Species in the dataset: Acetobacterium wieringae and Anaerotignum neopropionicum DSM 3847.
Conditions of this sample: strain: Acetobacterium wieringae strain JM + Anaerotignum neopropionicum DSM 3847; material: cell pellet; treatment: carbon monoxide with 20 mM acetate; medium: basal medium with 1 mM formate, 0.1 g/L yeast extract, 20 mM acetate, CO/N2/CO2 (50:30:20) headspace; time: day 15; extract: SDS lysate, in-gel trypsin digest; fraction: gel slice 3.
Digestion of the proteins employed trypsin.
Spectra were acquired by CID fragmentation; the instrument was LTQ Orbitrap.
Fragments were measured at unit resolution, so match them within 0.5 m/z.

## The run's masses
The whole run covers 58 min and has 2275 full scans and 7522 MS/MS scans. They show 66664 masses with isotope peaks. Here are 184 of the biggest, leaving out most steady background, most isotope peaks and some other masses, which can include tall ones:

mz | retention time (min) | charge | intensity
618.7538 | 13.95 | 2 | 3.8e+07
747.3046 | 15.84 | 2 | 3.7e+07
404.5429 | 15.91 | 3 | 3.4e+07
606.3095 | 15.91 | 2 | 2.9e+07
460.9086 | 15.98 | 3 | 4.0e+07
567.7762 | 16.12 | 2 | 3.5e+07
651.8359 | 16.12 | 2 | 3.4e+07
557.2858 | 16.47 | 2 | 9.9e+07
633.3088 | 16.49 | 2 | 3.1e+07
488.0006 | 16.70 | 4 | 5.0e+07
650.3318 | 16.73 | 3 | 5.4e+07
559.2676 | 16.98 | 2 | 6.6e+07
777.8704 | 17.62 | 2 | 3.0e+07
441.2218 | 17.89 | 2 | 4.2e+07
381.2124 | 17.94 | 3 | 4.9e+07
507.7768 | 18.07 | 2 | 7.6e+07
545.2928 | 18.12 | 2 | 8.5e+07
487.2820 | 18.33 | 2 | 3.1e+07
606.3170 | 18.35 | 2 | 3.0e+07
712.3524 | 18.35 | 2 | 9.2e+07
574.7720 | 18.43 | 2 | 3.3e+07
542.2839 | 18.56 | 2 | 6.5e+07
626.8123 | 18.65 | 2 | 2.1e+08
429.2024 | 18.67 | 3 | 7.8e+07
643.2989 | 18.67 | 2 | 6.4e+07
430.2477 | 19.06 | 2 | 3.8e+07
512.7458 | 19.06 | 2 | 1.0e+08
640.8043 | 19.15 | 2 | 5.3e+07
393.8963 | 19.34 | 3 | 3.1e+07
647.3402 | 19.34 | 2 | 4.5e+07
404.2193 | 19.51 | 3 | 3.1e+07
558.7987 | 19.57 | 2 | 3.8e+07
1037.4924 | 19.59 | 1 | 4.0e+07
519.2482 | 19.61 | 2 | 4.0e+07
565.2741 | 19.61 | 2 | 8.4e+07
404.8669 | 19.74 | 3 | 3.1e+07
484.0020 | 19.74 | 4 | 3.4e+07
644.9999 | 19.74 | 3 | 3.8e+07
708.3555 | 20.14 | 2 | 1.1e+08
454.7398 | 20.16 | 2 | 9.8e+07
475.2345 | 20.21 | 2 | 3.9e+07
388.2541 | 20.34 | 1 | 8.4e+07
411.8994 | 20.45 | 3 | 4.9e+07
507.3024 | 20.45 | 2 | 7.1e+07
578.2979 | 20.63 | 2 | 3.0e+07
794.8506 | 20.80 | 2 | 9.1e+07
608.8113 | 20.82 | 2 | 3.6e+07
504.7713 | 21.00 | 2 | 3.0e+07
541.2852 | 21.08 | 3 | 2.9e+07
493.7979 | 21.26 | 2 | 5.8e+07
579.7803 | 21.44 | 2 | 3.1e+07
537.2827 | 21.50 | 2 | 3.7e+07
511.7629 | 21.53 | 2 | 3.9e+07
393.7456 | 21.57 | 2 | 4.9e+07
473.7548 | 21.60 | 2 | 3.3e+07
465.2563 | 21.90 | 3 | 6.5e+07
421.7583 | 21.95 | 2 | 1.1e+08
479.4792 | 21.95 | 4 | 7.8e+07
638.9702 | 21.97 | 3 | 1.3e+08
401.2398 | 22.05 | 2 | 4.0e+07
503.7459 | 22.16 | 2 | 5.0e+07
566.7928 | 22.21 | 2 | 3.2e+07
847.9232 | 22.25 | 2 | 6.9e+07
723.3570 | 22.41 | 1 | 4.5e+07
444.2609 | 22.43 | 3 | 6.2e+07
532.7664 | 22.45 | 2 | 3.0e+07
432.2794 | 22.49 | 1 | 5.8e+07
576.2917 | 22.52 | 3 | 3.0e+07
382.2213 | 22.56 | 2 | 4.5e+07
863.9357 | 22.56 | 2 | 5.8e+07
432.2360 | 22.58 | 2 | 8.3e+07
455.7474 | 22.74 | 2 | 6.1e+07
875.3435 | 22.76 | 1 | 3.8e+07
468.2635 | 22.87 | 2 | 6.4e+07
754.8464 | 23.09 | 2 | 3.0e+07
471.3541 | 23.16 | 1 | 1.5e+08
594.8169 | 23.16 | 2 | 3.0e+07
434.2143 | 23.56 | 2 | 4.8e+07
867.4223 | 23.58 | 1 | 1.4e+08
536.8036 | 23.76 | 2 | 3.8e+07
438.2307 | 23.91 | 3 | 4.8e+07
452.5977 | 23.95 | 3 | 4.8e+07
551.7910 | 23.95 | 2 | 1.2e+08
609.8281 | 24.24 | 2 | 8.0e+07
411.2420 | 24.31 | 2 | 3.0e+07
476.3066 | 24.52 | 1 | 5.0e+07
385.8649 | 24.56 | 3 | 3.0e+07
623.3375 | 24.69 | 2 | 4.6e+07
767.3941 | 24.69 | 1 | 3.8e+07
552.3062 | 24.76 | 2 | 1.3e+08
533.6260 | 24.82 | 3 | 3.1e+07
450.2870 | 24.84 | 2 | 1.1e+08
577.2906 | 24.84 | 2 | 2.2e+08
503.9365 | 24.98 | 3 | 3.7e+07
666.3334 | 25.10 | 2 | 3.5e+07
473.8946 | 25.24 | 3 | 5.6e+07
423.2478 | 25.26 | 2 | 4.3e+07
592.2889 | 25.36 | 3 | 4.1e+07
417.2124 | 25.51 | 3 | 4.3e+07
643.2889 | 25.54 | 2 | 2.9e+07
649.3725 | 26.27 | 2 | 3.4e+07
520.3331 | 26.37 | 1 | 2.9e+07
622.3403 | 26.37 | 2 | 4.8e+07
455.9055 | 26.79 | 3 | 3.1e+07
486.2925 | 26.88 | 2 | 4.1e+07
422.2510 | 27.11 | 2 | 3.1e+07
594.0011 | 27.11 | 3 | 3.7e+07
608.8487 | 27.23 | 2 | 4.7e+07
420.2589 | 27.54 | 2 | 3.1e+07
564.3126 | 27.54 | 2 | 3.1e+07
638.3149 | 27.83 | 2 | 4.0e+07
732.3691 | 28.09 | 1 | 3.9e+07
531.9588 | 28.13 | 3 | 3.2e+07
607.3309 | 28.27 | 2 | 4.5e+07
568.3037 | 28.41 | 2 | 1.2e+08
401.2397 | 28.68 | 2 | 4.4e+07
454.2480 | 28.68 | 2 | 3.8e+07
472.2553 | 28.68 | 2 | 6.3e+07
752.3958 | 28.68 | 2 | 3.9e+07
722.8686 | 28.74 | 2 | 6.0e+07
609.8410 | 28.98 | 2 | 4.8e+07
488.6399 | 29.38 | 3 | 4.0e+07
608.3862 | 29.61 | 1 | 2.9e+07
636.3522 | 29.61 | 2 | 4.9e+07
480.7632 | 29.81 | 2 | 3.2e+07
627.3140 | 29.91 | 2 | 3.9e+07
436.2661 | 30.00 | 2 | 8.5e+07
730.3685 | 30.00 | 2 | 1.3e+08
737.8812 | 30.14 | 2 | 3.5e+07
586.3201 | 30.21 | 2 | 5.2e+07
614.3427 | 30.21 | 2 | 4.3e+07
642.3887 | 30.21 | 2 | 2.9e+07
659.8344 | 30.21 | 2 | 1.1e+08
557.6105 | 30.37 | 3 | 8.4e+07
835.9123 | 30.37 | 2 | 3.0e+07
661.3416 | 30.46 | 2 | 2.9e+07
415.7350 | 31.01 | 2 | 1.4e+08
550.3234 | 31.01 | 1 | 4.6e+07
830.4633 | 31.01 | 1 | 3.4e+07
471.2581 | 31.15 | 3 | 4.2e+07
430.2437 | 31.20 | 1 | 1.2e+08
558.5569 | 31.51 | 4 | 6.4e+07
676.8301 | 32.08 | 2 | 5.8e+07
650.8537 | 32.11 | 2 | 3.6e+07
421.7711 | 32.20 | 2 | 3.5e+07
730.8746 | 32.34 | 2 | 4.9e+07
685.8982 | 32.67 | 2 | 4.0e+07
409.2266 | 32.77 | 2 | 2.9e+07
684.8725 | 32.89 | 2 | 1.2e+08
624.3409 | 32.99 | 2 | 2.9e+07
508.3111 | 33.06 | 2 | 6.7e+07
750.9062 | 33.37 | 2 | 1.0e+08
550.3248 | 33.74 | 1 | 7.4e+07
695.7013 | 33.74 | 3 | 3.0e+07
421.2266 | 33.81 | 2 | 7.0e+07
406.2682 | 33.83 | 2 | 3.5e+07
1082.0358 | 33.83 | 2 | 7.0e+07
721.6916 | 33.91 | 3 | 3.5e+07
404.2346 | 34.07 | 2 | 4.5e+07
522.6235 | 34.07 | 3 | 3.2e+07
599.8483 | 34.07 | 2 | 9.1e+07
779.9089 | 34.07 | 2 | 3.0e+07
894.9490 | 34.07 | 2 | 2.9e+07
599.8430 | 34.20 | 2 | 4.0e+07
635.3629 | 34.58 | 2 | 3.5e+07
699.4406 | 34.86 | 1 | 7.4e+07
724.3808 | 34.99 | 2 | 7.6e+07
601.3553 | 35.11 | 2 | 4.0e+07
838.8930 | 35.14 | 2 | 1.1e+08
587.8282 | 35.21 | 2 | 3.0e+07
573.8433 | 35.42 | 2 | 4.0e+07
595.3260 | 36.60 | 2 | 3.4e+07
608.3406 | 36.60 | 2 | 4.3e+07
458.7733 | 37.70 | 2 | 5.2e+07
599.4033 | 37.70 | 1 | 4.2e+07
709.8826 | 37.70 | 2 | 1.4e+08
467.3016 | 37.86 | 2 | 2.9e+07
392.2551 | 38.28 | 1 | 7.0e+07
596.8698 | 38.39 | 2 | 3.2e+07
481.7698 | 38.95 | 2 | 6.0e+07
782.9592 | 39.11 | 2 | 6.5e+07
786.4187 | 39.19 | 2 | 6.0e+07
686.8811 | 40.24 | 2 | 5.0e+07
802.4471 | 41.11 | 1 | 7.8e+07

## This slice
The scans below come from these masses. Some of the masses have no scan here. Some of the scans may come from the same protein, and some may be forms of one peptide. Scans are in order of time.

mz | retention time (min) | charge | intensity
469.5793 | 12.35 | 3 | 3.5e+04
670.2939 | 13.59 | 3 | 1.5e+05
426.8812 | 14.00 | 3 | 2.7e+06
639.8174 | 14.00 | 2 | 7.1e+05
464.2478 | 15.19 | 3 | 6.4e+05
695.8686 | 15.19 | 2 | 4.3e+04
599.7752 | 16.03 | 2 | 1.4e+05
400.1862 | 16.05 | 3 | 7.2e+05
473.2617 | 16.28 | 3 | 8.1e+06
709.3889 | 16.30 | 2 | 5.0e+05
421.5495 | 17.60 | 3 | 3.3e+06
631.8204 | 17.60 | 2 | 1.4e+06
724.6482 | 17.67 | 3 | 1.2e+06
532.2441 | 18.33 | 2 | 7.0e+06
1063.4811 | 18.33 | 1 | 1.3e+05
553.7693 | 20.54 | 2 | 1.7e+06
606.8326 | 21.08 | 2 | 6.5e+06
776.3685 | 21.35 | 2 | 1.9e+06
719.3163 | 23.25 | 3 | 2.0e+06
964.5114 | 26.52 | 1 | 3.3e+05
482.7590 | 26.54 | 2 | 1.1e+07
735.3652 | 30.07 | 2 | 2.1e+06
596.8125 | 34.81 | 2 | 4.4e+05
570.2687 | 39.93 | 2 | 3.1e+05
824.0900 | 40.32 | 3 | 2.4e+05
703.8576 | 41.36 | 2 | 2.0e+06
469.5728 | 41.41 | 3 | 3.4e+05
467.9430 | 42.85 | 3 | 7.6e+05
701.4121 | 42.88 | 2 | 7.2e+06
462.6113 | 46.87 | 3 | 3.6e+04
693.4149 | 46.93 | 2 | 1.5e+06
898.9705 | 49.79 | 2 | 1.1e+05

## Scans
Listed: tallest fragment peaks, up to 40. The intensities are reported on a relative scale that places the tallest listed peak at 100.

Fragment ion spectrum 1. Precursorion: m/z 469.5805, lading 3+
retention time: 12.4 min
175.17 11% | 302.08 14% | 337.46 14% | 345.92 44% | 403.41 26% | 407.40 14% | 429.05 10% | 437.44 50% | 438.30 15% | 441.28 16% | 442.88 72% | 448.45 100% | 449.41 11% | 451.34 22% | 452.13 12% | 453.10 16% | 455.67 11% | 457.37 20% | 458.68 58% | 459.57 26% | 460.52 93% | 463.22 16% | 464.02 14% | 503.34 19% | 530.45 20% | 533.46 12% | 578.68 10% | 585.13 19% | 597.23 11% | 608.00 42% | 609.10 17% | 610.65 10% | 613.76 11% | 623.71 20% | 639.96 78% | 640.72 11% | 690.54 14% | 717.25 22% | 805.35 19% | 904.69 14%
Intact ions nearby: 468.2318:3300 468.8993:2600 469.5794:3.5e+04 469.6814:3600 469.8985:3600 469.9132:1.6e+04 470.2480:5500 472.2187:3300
Interpreted peaks: y1 = 175.17 | y5 = 530.45 | y6 = 690.54 | y6(2+) = 345.92 | y7 = 805.35 | y7(2+) = 403.41 | y8 = 904.69 | y8(2+) = 453.10 | y12(2+) = 639.96 | b6(2+) = 302.08 | b7 = 717.25 | y4-H2O = 441.28 | b12-H2O(2+) = 608.00 | b5 or b10(2+) = 503.34
Likeliest peptide: KGAM(ox)VVDC(cam)AGVKR
Confidence in the match: 0.99

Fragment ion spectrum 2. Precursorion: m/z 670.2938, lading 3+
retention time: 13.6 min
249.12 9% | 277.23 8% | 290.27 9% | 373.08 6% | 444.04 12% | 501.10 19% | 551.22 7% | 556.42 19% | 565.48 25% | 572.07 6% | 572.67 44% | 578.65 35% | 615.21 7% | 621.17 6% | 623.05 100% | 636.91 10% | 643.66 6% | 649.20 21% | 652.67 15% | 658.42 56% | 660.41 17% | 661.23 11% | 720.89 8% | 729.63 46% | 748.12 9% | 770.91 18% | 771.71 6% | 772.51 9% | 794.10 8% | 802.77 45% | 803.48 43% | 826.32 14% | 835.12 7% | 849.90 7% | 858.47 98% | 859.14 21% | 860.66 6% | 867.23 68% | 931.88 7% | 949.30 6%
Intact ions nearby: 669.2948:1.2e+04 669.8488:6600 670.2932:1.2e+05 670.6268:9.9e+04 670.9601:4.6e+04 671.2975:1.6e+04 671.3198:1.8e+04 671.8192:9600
Interpreted peaks: y2 = 290.27 | y6 = 772.51 | y7(2+) = 444.04 | y8(2+) = 501.10 | y9(2+) = 565.48 | y10(2+) = 623.05 | y12(2+) = 729.63 | y13(2+) = 802.77 | y14(2+) = 867.23 | y14(3+) = 578.65 | y15(2+) = 931.88 | b2 = 277.23 | b14(2+) = 860.66 | y9-H2O(2+) = 556.42 | y13-H2O(2+) = 794.10 | b5-NH3 = 649.20 | a2 = 249.12
Likeliest peptide: FEQM(ox)NVDENNPQKEDR
Confidence in the match: 0.99

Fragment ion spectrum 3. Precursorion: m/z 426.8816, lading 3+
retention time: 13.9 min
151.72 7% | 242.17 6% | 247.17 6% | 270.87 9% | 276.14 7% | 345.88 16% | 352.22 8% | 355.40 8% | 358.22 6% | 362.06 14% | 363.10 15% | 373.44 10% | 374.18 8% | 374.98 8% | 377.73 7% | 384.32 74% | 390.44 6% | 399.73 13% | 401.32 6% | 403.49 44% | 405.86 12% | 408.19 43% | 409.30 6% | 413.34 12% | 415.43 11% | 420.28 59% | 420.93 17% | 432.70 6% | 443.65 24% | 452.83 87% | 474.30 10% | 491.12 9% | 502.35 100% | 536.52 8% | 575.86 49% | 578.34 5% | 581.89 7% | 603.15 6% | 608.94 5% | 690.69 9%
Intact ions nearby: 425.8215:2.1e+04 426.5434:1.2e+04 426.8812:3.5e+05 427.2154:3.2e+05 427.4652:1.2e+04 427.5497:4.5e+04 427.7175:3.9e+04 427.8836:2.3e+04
Relative to scan 1, the neutral mass is about 128.10 Da lighter. The peaks in common include scan 1's y6(2+), y7(2+) and y8(2+). Moved by the same mass, divided by the ion's charge: that scan's y12(2+) to 575.86 (y10(2+) here).
Interpreted peaks: y6(2+) = 345.88 | y7(2+) = 403.49 | y8(2+) = 452.83 | y9(2+) = 502.35 | y10(2+) = 575.86 | y11(3+) = 408.19 | b3 = 276.14 | b5 = 474.30 | y3-H2O or y10(3+) = 384.32 | prec-H2O(3+) = 420.93
Likeliest peptide: GAM(ox)VVDC(cam)AGVKR
Confidence in the match: 0.99

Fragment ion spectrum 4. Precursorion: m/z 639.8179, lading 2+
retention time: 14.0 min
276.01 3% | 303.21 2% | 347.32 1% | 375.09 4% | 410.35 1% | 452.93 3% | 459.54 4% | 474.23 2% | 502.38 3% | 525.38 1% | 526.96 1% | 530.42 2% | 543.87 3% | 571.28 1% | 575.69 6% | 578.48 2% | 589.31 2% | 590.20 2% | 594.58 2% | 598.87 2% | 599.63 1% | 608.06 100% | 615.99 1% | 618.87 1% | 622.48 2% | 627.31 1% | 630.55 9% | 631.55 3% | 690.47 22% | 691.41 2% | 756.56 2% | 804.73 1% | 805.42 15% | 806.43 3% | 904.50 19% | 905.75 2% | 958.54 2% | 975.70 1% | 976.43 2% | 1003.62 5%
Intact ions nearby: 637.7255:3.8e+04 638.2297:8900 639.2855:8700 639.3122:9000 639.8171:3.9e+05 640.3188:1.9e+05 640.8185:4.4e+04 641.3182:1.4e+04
The same neutral mass as scan 3, at another charge and at about the same time. Recurring here: that scan's b3, b5, y8(2+) and y9(2+).
Interpreted peaks: y4 = 459.54 | y6 = 690.47 | y7 = 805.42 | y8 = 904.50 | y8(2+) = 452.93 | y9 = 1003.62 | y9(2+) = 502.38 | b3 = 276.01 | b4 = 375.09 | b5 = 474.23 | b6 = 589.31 | b10-H2O = 958.54 | prec-H2O(2+) = 630.55 | y6+i = 691.41 | y7+i = 806.43
Likeliest peptide: GAM(ox)VVDC(cam)AGVKR
Confidence in the match: 0.99

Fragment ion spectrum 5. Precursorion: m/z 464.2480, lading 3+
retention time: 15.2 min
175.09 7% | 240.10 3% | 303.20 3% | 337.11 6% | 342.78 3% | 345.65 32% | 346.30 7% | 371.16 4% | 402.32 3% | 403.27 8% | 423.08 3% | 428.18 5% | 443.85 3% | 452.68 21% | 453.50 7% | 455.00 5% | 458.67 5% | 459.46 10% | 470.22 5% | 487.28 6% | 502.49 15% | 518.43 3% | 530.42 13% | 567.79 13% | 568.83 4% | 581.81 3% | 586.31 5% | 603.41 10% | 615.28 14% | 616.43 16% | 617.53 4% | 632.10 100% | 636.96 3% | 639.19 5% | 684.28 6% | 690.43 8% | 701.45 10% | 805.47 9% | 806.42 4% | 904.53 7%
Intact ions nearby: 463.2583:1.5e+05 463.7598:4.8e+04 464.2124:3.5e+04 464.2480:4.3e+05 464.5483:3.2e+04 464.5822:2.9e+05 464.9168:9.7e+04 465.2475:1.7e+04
Relative to scan 1, the neutral mass is about 16.00 Da lighter. Recurring here: scan 1's y1, y5, y6, y6(2+), y7, y7(2+), y8 and y8(2+). Shifted by that mass, divided by the ion's charge: scan 1's b7 to 701.45, y12(2+) to 632.10.
Interpreted peaks: y1 = 175.09 | y2 = 303.20 | y3 = 402.32 | y4 = 459.46 | y5 = 530.42 | y6 = 690.43 | y6(2+) = 345.65 | y7 = 805.47 | y7(2+) = 403.27 | y8 = 904.53 | y8(2+) = 452.68 | y9(2+) = 502.49 | y10(2+) = 567.79 | y11(2+) = 603.41 | y12(2+) = 632.10 | b5 = 487.28 | b6 = 586.31 | b7 = 701.45 | y7+i = 806.42
Likeliest peptide: KGAMVVDC(cam)AGVKR
Confidence in the match: 0.99

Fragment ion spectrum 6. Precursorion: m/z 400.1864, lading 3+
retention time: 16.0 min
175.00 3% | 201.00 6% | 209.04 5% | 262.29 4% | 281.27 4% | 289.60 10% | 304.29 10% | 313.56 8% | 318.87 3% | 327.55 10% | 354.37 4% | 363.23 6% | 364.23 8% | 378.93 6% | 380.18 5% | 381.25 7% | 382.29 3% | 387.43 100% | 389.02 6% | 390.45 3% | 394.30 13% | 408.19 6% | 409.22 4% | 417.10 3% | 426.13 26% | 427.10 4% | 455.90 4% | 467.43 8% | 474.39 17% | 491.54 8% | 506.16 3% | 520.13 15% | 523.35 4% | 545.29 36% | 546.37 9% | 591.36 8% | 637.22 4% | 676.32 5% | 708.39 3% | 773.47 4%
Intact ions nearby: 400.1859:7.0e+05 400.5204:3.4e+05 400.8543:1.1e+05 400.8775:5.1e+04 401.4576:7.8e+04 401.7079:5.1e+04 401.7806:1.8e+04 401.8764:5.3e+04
Interpreted peaks: y4 = 474.39 | y5 = 545.29 | y6 = 676.32 | y7 = 773.47 | y7(2+) = 387.43 | y8(2+) = 455.90 | y9(2+) = 491.54 | y10(2+) = 520.13 | b4 = 426.13 | b5(2+) = 262.29 | b6(2+) = 327.55 | b7(2+) = 363.23 | b4-H2O = 408.19 | y2 or y8(3+) = 304.29 | prec-H2O(3+) = 394.30 | b4+i = 427.10 | y5+i = 546.37
Likeliest peptide: C(cam)GAHPMAGIER
Confidence in the match: 0.99

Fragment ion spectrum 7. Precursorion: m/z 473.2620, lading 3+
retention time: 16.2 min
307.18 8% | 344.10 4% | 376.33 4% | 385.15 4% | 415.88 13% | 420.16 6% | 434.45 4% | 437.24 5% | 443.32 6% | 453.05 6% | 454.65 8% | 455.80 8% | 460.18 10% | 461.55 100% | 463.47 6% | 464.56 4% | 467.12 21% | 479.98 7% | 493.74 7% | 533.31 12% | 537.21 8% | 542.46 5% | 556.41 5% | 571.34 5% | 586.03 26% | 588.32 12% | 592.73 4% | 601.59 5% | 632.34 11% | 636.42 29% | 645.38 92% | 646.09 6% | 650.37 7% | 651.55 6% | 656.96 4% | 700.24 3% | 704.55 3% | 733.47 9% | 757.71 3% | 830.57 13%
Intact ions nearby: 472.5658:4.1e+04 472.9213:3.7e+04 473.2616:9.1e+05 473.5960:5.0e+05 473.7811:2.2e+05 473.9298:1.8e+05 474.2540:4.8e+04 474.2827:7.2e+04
Interpreted peaks: y2 = 307.18 | y3 = 420.16 | y4 = 533.31 | y5 = 632.34 | y6 = 733.47 | y7 = 830.57 | y7(2+) = 415.88 | y8(2+) = 479.98 | y9(2+) = 537.21 | y11(2+) = 645.38 | b4 = 460.18 | b5 = 588.32 | b10(2+) = 556.41 | b5-NH3 = 571.34 | b11(2+) or y11-H2O(2+) = 636.42
Likeliest peptide: KSEDKPTVIIC(cam)K
Confidence in the match: 0.99

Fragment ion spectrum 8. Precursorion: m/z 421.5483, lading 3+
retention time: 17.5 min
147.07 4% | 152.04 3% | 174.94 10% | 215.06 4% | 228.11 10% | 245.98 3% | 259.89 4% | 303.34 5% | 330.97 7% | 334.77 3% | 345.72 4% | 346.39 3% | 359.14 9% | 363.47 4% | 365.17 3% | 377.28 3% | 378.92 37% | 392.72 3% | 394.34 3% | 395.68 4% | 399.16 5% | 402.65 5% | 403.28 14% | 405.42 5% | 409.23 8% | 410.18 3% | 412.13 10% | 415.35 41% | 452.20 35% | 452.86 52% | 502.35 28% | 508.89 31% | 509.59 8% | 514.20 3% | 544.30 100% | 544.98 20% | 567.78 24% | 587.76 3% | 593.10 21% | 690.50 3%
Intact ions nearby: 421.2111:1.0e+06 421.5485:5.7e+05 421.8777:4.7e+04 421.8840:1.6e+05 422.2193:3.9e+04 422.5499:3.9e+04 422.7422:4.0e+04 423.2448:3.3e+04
Compared with scan 4, the neutral mass is about 16.00 Da lighter. Shared peaks include that scan's y6, y8(2+) and y9(2+). Moved by the same mass: that scan's b4 to 359.14.
Interpreted peaks: y1 = 174.94 | y2 = 303.34 | y6 = 690.50 | y6(2+) = 345.72 | y8(2+) = 452.86 | y9(2+) = 502.35 | y10(2+) = 567.78 | y10(3+) = 378.92 | b4 = 359.14 | b11(2+) = 544.98
Likeliest peptide: GAMVVDC(cam)AGVKR
Confidence in the match: 0.99

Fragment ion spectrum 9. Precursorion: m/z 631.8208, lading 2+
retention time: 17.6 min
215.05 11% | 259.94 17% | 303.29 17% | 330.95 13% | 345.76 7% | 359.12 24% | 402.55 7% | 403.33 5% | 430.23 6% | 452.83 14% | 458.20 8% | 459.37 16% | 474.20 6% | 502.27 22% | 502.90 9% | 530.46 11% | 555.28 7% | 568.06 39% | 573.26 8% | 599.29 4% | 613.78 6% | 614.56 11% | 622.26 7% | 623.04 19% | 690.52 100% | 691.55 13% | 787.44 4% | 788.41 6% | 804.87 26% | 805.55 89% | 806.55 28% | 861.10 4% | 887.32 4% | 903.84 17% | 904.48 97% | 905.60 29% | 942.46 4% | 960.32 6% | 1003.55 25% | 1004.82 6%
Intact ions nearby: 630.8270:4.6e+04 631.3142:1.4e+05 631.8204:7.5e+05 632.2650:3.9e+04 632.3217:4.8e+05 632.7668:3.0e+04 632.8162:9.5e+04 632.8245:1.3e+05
Same neutral mass as scan 8, at another charge and at about the same time. The peaks in common include that scan's b4, y2, y6, y6(2+), y8(2+), y9(2+) and y10(2+).
Interpreted peaks: y2 = 303.29 | y3 = 402.55 | y4 = 459.37 | y5 = 530.46 | y6 = 690.52 | y6(2+) = 345.76 | y7 = 805.55 | y8 = 904.48 | y8(2+) = 452.83 | y9 = 1003.55 | y9(2+) = 502.27 | y10(2+) = 568.06 | b3 = 259.94 | b4 = 359.12 | b5 = 458.20 | b6 = 573.26 | b10 = 960.32 | y7-H2O = 787.44 | y7-NH3 = 788.41 | y8-NH3 = 887.32 | b6-H2O = 555.28 | b10-H2O = 942.46 | a5 = 430.23 | prec-H2O(2+) = 623.04 | y6+i = 691.55 | y7+i = 806.55 | y8+i = 905.60
Likeliest peptide: GAMVVDC(cam)AGVKR
Confidence in the match: 0.99

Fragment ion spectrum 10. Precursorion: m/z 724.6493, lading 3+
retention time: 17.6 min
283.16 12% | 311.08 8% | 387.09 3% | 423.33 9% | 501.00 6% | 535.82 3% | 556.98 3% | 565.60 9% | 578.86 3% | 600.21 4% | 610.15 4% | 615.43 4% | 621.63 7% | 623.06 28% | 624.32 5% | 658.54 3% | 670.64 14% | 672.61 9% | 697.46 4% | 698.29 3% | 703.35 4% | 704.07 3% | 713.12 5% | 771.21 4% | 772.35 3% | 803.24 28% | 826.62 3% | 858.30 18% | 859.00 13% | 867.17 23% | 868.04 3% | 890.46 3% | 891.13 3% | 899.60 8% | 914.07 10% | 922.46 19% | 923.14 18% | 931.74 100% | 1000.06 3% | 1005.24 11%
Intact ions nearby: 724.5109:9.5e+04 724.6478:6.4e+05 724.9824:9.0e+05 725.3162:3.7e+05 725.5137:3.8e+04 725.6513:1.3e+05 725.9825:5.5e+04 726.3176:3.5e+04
Against scan 2, this peptide measures about 163.07 Da heavier. The peaks in common include that scan's y8(2+), y9(2+), y10(2+), y13(2+), y14(2+) and y15(2+).
Interpreted peaks: y8(2+) = 501.00 | y9(2+) = 565.60 | y10(2+) = 623.06 | y11(2+) = 672.61 | y13(2+) = 803.24 | y14(2+) = 867.17 | y15(2+) = 931.74 | y16(2+) = 1005.24 | y16(3+) = 670.64 | b2 = 311.08 | y15-H2O(2+) = 922.46 | a2 = 283.16
Likeliest peptide: YFEQM(ox)NVDENNPQKEDR
Confidence in the match: 0.99

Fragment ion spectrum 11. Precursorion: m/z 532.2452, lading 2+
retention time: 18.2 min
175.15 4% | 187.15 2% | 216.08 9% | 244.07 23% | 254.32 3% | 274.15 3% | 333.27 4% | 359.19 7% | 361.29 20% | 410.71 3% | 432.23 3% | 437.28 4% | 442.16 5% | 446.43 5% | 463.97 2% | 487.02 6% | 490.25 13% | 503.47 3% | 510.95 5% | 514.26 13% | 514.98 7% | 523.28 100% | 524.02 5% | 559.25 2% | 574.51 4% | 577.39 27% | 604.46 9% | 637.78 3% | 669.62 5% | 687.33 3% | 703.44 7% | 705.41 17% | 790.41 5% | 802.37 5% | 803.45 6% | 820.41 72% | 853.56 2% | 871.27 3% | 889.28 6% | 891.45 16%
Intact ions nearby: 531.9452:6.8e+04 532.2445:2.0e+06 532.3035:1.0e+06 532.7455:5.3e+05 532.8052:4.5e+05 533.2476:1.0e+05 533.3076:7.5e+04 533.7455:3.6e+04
Interpreted peaks: y1 = 175.15 | y2 = 274.15 | y3 = 361.29 | y4 = 490.25 | y5 = 577.39 | y6 = 705.41 | y7 = 820.41 | y7(2+) = 410.71 | b2 = 244.07 | b3 = 359.19 | b6 = 703.44 | b7 = 790.41 | b8 = 889.28 | y5-H2O = 559.25 | y6-H2O = 687.33 | y7-H2O = 802.37 | y7-NH3 = 803.45 | b8-H2O = 871.27 | a2 = 216.08 | prec-H2O(2+) = 523.28
Likeliest peptide: GWDQSESVR
Confidence in the match: 0.99

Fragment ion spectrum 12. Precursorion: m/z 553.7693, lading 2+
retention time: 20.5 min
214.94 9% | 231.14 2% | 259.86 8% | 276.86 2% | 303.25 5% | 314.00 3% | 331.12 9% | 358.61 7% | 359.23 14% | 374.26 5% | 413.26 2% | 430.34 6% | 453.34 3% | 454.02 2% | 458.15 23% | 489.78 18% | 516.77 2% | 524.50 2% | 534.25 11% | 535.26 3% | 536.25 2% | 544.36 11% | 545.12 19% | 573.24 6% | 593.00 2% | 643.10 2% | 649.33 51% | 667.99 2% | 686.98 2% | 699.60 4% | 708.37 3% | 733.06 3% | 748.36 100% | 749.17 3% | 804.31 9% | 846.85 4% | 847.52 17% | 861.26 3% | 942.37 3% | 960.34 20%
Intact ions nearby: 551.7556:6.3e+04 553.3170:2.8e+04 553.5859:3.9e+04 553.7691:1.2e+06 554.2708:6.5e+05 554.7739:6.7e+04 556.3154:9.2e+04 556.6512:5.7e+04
Against scan 8, this peptide measures about 156.10 Da lighter. Shared peaks include that scan's b4. Moved by the same mass, divided by the ion's charge: scan 8's y6 to 534.25 (y5 here), y10(2+) to 489.78 (y9(2+) here).
Interpreted peaks: y3 = 303.25 | y4 = 374.26 | y5 = 534.25 | y6 = 649.33 | y7 = 748.36 | y8 = 847.52 | y9(2+) = 489.78 | b4 = 359.23 | b5 = 458.15 | b6 = 573.24 | b8 = 804.31 | b9 = 861.26 | b10 = 960.34 | b10-H2O = 942.37 | a4 = 331.12 | y5+i = 535.26 | y7+i = 749.17
Likeliest peptide: GAMVVDC(cam)AGVK
Confidence in the match: 0.99

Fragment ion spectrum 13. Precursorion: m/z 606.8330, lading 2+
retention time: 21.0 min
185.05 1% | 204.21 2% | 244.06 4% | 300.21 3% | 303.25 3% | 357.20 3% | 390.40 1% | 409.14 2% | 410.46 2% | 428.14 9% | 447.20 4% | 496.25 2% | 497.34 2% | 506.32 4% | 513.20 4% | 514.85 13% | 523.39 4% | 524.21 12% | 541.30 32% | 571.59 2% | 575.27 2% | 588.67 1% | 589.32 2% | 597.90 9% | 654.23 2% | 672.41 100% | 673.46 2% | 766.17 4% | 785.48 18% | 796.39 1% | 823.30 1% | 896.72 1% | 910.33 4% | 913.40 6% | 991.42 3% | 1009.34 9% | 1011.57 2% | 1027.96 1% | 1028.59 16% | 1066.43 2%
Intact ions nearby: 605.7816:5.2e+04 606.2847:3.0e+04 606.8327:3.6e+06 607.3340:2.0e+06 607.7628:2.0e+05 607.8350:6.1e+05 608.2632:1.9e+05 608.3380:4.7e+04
Interpreted peaks: y2 = 204.21 | y3 = 303.25 | y5 = 447.20 | y7 = 672.41 | y8 = 785.48 | y9 = 913.40 | y10 = 1028.59 | y10(2+) = 514.85 | b3 = 300.21 | b4 = 428.14 | b5 = 541.30 | b7 = 766.17 | b9 = 910.33 | b10 = 1009.34 | y7-H2O = 654.23 | b5-H2O = 523.39 | b5-NH3 = 524.21 | b10-H2O = 991.42 | a5 = 513.20 | prec-H2O(2+) = 597.90 | y7+i = 673.46
Likeliest peptide: AIDQLPQGSVGK
Confidence in the match: 0.99

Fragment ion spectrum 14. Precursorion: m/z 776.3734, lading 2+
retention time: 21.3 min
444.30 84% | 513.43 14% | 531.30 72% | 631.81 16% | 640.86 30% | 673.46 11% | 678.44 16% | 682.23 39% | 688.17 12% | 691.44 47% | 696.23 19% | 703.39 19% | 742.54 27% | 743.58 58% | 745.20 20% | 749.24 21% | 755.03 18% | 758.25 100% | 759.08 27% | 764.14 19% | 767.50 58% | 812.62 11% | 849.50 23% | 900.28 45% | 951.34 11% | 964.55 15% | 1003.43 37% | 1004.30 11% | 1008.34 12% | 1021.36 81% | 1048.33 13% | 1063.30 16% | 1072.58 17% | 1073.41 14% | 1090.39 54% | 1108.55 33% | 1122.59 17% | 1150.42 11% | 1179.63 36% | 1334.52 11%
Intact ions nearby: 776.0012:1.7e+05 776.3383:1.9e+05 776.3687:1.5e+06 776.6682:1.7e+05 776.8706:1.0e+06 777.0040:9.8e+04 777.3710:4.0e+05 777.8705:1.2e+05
Interpreted peaks: y4 = 444.30 | y6 = 678.44 | y8 = 849.50 | y9 = 964.55 | y10 = 1021.36 | y11 = 1122.59 | y12 = 1179.63 | y13(2+) = 640.86 | y14(2+) = 691.44 | b8 = 703.39 | b12 = 1108.55 | b14 = 1334.52 | y13-H2O(2+) = 631.81 | b6-H2O or y5-H2O = 513.43 | y5 or b6 = 531.30 | prec-H2O(2+) = 767.50
Likeliest peptide: GITTGTGDGNFSPEAK
Confidence in the match: 0.99

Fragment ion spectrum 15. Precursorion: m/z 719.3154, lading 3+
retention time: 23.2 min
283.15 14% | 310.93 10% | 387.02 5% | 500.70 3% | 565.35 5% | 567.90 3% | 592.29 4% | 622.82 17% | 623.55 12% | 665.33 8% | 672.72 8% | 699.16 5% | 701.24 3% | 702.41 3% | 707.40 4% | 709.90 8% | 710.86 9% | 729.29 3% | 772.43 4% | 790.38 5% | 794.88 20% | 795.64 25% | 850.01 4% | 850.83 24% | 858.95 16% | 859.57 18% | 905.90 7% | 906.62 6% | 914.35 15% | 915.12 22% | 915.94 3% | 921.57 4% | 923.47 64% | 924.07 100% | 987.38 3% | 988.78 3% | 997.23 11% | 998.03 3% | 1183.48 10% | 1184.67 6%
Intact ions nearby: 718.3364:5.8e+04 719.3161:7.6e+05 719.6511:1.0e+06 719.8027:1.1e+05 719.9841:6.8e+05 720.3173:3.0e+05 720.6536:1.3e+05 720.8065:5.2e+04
Compared with scan 10, the neutral mass is about 16.00 Da lighter. The peaks in common include scan 10's b2, y8(2+), y9(2+), y10(2+) and y11(2+). Moved by the same mass, divided by the ion's charge: that scan's y13(2+) to 794.88, y14(2+) to 858.95, y15(2+) to 923.47, y16(2+) to 997.23.
Interpreted peaks: y6 = 772.43 | y8(2+) = 500.70 | y9(2+) = 565.35 | y10(2+) = 622.82 | y11(2+) = 672.72 | y12(2+) = 729.29 | y13(2+) = 794.88 | y14(2+) = 858.95 | y15(2+) = 923.47 | y16(2+) = 997.23 | b2 = 310.93 | b5 = 699.16 | y14-H2O(2+) = 850.01 | y15-H2O(2+) = 914.35 | a2 = 283.15
Likeliest peptide: YFEQMNVDENNPQKEDR
Confidence in the match: 0.99

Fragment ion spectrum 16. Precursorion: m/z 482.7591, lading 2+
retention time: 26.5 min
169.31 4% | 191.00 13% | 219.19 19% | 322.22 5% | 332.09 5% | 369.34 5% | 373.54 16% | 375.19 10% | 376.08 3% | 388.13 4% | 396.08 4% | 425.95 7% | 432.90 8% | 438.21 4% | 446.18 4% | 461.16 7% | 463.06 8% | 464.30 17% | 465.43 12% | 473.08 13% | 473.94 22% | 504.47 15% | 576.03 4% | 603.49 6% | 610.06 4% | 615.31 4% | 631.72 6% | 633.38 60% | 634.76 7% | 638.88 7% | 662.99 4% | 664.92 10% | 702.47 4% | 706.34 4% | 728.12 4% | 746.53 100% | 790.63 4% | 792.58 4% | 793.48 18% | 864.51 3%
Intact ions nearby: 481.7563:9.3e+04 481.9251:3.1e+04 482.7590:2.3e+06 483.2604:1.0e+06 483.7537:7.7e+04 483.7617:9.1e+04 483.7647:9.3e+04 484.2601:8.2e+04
Interpreted peaks: y3 = 375.19 | y4 = 504.47 | y5 = 633.38 | y6 = 746.53 | b2 = 219.19 | b3 = 332.09 | b4 = 461.16 | b7 = 790.63 | y5-H2O = 615.31 | a2 = 191.00 | prec-H2O(2+) = 473.94 | y3+i = 376.08
Likeliest peptide: AFLEETVR
Confidence in the match: 0.99

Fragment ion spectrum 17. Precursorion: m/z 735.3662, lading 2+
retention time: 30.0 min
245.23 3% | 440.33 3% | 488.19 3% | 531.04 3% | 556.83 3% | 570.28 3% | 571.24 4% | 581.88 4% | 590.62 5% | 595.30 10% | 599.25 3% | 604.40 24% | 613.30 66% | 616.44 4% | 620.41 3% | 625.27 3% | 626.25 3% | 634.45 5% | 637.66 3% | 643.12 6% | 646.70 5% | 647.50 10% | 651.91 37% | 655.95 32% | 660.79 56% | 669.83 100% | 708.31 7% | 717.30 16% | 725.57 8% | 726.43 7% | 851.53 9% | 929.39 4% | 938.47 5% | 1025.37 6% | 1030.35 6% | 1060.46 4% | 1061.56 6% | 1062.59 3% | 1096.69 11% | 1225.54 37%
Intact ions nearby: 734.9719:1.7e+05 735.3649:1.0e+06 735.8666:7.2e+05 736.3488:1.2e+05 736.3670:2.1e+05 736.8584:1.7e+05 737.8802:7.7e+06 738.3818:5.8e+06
Interpreted peaks: y2 = 245.23 | b5 = 440.33 | b10 = 851.53 | b11 = 938.47 | b12 = 1025.37 | b13 = 1096.69 | b14 = 1225.54 | b15(2+) = 669.83 | y14-H2O(2+) = 647.50 | b14(2+) or y13(2+) = 613.30
Likeliest peptide: ASSGHPGGSLSSAEIL
Confidence in the match: 0.99

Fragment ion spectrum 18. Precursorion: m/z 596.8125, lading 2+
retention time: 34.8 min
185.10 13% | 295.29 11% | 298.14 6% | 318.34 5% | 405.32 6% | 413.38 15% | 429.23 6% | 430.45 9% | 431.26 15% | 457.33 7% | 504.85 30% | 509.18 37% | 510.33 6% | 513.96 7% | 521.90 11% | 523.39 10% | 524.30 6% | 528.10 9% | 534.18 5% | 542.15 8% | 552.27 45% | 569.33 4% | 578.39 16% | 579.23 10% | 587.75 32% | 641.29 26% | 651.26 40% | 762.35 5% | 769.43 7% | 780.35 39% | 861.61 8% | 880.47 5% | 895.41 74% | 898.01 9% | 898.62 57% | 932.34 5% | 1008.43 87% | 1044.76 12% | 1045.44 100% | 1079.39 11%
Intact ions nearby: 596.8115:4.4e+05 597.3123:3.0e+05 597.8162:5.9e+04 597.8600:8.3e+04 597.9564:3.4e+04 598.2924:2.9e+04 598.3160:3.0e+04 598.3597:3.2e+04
Interpreted peaks: y2 = 295.29 | y4 = 552.27 | y5 = 651.26 | y6 = 780.35 | y7 = 895.41 | y8 = 1008.43 | y8(2+) = 504.85 | y9 = 1079.39 | b2 = 185.10 | b3 = 298.14 | b4 = 413.38 | b5 = 542.15 | b6 = 641.29 | b7 = 769.43 | b8 = 898.62 | b9 = 1045.44 | b9(2+) = 523.39 | y4-H2O = 534.18 | y6-H2O = 762.35 | b8-H2O = 880.47 | prec-H2O(2+) = 587.75
Likeliest peptide: LAIDEVKEFE
Confidence in the match: 0.99

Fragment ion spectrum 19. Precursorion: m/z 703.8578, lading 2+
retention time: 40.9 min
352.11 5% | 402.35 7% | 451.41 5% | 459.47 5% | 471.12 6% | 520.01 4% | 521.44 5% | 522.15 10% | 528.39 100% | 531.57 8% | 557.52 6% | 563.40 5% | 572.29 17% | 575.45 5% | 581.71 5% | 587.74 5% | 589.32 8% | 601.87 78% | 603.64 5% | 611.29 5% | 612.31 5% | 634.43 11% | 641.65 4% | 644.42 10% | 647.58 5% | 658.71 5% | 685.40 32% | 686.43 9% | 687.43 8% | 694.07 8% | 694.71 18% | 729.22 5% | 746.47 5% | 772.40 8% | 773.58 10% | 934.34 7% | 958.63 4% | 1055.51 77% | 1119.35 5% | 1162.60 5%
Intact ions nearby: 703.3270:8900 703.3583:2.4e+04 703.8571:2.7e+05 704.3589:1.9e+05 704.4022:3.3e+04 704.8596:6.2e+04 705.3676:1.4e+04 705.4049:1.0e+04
Interpreted peaks: y3 = 402.35 | y4 = 531.57 | y5 = 644.42 | y6 = 773.58 | y8 = 958.63 | y9 = 1055.51 | y9(2+) = 528.39 | y10(2+) = 601.87 | b3 = 352.11 | b5 = 563.40 | b6 = 634.43 | b7-NH3 = 746.47 | prec-H2O(2+) = 694.71
Likeliest peptide: GFFPNAELENLR
Confidence in the match: 0.99

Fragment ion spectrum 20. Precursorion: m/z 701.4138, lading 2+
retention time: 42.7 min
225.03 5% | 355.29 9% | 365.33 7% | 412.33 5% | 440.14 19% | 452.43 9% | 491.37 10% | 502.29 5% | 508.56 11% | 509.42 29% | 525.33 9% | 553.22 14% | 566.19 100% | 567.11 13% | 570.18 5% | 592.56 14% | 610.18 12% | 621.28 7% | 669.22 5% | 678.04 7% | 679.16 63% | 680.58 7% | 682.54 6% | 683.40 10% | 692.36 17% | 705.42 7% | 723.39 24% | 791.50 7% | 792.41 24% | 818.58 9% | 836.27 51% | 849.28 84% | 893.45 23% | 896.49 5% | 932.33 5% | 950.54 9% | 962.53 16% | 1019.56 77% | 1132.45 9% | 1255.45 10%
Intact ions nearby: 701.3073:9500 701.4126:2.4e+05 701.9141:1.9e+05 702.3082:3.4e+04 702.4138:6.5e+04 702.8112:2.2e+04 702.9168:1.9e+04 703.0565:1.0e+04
Interpreted peaks: y6 = 566.19 | y7 = 679.16 | y8 = 792.41 | y9 = 849.28 | y10 = 962.53 | y11 = 1019.56 | y12 = 1132.45 | b5 = 440.14 | b6 = 553.22 | b7 = 610.18 | b8 = 723.39 | b9 = 836.27 | b10 = 893.45 | b11 = 950.54 | b14 = 1255.45 | b8-H2O = 705.42 | b9-H2O = 818.58 | b11-H2O = 932.33 | a4 = 355.29 | a5 = 412.33 | a6 = 525.33 | prec-H2O(2+) = 692.36 | y6+i = 567.11
Likeliest peptide: IGVIGLGLIGGSM(ox)AK
Confidence in the match: 0.99

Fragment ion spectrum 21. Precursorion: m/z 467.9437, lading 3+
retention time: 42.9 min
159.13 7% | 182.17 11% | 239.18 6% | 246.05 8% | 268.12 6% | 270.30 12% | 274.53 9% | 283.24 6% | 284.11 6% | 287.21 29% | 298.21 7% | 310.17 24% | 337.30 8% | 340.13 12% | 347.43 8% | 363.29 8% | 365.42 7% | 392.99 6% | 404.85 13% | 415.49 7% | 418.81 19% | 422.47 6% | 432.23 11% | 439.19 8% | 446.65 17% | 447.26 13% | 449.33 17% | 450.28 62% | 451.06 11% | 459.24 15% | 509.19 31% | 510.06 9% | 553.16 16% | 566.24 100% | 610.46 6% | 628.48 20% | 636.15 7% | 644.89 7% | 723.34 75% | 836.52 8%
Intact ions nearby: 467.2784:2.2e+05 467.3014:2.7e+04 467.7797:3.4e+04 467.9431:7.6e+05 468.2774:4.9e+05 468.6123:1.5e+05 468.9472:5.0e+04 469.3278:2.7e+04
Same neutral mass as scan 20, at another charge and at about the same time. Recurring here: scan 20's b6, b7, b8, b9 and y6.
Interpreted peaks: y5 = 509.19 | y6 = 566.24 | y7(2+) = 340.13 | y14(2+) = 644.89 | b3 = 270.30 | b6 = 553.16 | b7 = 610.46 | b8 = 723.34 | b9 = 836.52 | b9(2+) = 418.81 | b10(2+) = 447.26 | b14(2+) = 628.48 | y5+i = 510.06
Likeliest peptide: IGVIGLGLIGGSM(ox)AK
Confidence in the match: 0.99

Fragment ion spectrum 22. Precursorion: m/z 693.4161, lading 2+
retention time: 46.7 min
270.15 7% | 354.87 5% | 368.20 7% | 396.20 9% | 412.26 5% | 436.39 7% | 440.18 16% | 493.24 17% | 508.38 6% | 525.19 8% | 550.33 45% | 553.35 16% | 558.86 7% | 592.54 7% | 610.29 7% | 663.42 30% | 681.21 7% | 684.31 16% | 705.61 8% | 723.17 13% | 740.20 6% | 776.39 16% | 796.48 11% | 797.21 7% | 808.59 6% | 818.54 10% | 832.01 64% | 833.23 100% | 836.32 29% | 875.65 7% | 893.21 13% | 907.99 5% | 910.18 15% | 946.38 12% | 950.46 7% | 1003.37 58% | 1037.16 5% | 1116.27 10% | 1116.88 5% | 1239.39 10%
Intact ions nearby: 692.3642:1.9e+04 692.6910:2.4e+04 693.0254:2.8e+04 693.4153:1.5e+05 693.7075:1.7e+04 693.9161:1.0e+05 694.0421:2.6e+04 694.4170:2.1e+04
Relative to scan 21, this peptide measures about 15.99 Da lighter. Shared peaks include scan 21's b3, b6, b7, b8 and b9. Moved by the same mass: that scan's y6 to 550.33.
Interpreted peaks: y6 = 550.33 | y7 = 663.42 | y8 = 776.39 | y9 = 833.23 | y10 = 946.38 | y11 = 1003.37 | y12 = 1116.27 | y12(2+) = 558.86 | b3 = 270.15 | b5 = 440.18 | b6 = 553.35 | b7 = 610.29 | b8 = 723.17 | b9 = 836.32 | b10 = 893.21 | b11 = 950.46 | b14 = 1239.39 | b9-H2O = 818.54 | a5 = 412.26 | a6 = 525.19 | y5 or y11-H2O(2+) = 493.24 | prec-H2O(2+) = 684.31
Likeliest peptide: IGVIGLGLIGGSMAK
Confidence in the match: 0.99

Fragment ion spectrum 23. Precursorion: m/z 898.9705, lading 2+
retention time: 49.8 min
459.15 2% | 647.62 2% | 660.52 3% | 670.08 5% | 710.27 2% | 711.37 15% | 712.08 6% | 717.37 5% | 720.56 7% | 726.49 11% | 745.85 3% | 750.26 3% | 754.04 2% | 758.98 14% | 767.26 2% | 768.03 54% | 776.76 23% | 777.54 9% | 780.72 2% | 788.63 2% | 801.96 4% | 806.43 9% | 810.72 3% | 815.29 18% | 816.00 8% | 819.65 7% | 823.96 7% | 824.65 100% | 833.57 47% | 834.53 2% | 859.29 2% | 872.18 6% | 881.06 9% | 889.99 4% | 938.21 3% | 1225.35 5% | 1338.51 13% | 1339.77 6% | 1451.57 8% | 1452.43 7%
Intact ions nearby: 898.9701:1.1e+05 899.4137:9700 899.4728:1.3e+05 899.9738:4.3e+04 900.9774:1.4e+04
Against scan 17, the neutral mass is about 327.21 Da heavier. Shared peaks include scan 17's b11 and b14. Shifted by that mass, divided by the ion's charge: scan 17's b15(2+) to 833.57 (b18(2+) here).
Interpreted peaks: y4 = 459.15 | y8 = 859.29 | b11 = 938.21 | b14 = 1225.35 | b15 = 1338.51 | b16 = 1451.57 | b16(2+) = 726.49 | b18(2+) = 833.57 | y14-H2O = 1339.77 | b18-H2O(2+) = 824.65 | b17(2+) or y16(2+) = 776.76 | prec-H2O(2+) = 889.99 | b16+i = 1452.43
Likeliest peptide: ASSGHPGGSLSSAEILTLL
Confidence in the match: 0.65
Next best: other, 0.35

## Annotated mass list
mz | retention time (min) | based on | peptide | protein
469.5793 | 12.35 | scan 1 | KGAM(ox)VVDC(cam)AGVKR | Prephenate dehydrogenase (A0A136WFL9)
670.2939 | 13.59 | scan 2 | FEQM(ox)NVDENNPQKEDR | tktA
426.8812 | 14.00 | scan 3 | GAM(ox)VVDC(cam)AGVKR | Prephenate dehydrogenase (A0A136WFL9)
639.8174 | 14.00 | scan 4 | GAM(ox)VVDC(cam)AGVKR | Prephenate dehydrogenase (A0A136WFL9)
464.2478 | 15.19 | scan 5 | KGAMVVDC(cam)AGVKR | Prephenate dehydrogenase (A0A136WFL9)
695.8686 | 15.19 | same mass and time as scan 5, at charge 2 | KGAMVVDC(cam)AGVKR | Prephenate dehydrogenase (A0A136WFL9)
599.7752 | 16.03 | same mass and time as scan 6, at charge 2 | C(cam)GAHPMAGIER | Prephenate dehydrogenase (A0A136WFL9)
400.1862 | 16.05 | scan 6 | C(cam)GAHPMAGIER | Prephenate dehydrogenase (A0A136WFL9)
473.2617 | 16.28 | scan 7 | KSEDKPTVIIC(cam)K | tktA
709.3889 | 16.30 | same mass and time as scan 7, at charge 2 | KSEDKPTVIIC(cam)K | tktA
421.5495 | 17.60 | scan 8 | GAMVVDC(cam)AGVKR | Prephenate dehydrogenase (A0A136WFL9)
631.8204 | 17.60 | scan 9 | GAMVVDC(cam)AGVKR | Prephenate dehydrogenase (A0A136WFL9)
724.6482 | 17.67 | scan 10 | YFEQM(ox)NVDENNPQKEDR | tktA
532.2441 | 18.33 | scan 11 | GWDQSESVR | Prephenate dehydrogenase (A0A136WFL9)
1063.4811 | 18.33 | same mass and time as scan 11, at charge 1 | GWDQSESVR | Prephenate dehydrogenase (A0A136WFL9)
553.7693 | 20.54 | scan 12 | GAMVVDC(cam)AGVK | Prephenate dehydrogenase (A0A136WFL9)
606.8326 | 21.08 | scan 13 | AIDQLPQGSVGK | Endo-1,4-beta-xylanase A (A0A136WIH8)
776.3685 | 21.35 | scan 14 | GITTGTGDGNFSPEAK | Endo-1,4-beta-xylanase A (A0A136WIH8)
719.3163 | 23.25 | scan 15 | YFEQMNVDENNPQKEDR | tktA
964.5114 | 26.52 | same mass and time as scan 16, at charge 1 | AFLEETVR | tktA
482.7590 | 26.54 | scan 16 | AFLEETVR | tktA
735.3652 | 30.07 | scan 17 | ASSGHPGGSLSSAEIL | tktA
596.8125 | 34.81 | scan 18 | LAIDEVKEFE | Prephenate dehydrogenase (A0A136WFL9)
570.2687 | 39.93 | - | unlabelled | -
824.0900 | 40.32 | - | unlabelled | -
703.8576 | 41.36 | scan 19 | GFFPNAELENLR | tktA
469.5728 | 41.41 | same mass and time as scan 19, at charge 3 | GFFPNAELENLR | tktA
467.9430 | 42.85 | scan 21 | IGVIGLGLIGGSM(ox)AK | Prephenate dehydrogenase (A0A136WFL9)
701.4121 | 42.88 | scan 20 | IGVIGLGLIGGSM(ox)AK | Prephenate dehydrogenase (A0A136WFL9)
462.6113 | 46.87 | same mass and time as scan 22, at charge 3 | IGVIGLGLIGGSMAK | Prephenate dehydrogenase (A0A136WFL9)
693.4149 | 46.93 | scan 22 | IGVIGLGLIGGSMAK | Prephenate dehydrogenase (A0A136WFL9)
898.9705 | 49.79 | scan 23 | ASSGHPGGSLSSAEILTLL (uncertain) | tktA, if the peptide is right

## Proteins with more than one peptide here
- Scans 1, 3, 4, 5, 6, 8, 9, 11, 12, 18, 20, 21 and 22: 7 peptides of Prephenate dehydrogenase (CLNEO_13270, A0A136WFL9, Anaerotignum neopropionicum). These scans cover residues 3-17, 29-37, 83-95, 113-123 and 273-282 of its 282 residues.
- Scans 2, 7, 10, 15, 16, 17 and 19: 6 peptides of Transketolase (tktA, A0A1F2PN56, Acetobacterium wieringae). These scans cover residues 2-9, 22-37, 41-57, 79-90 and 223-234 of its 269 residues. Scan 23 may belong here too.
- Scans 13 and 14: 2 peptides of Endo-1,4-beta-xylanase A (xynA1_5, A0A136WIH8, Anaerotignum neopropionicum). These scans cover residues 1329-1344 and 1420-1431 of its 1487 residues.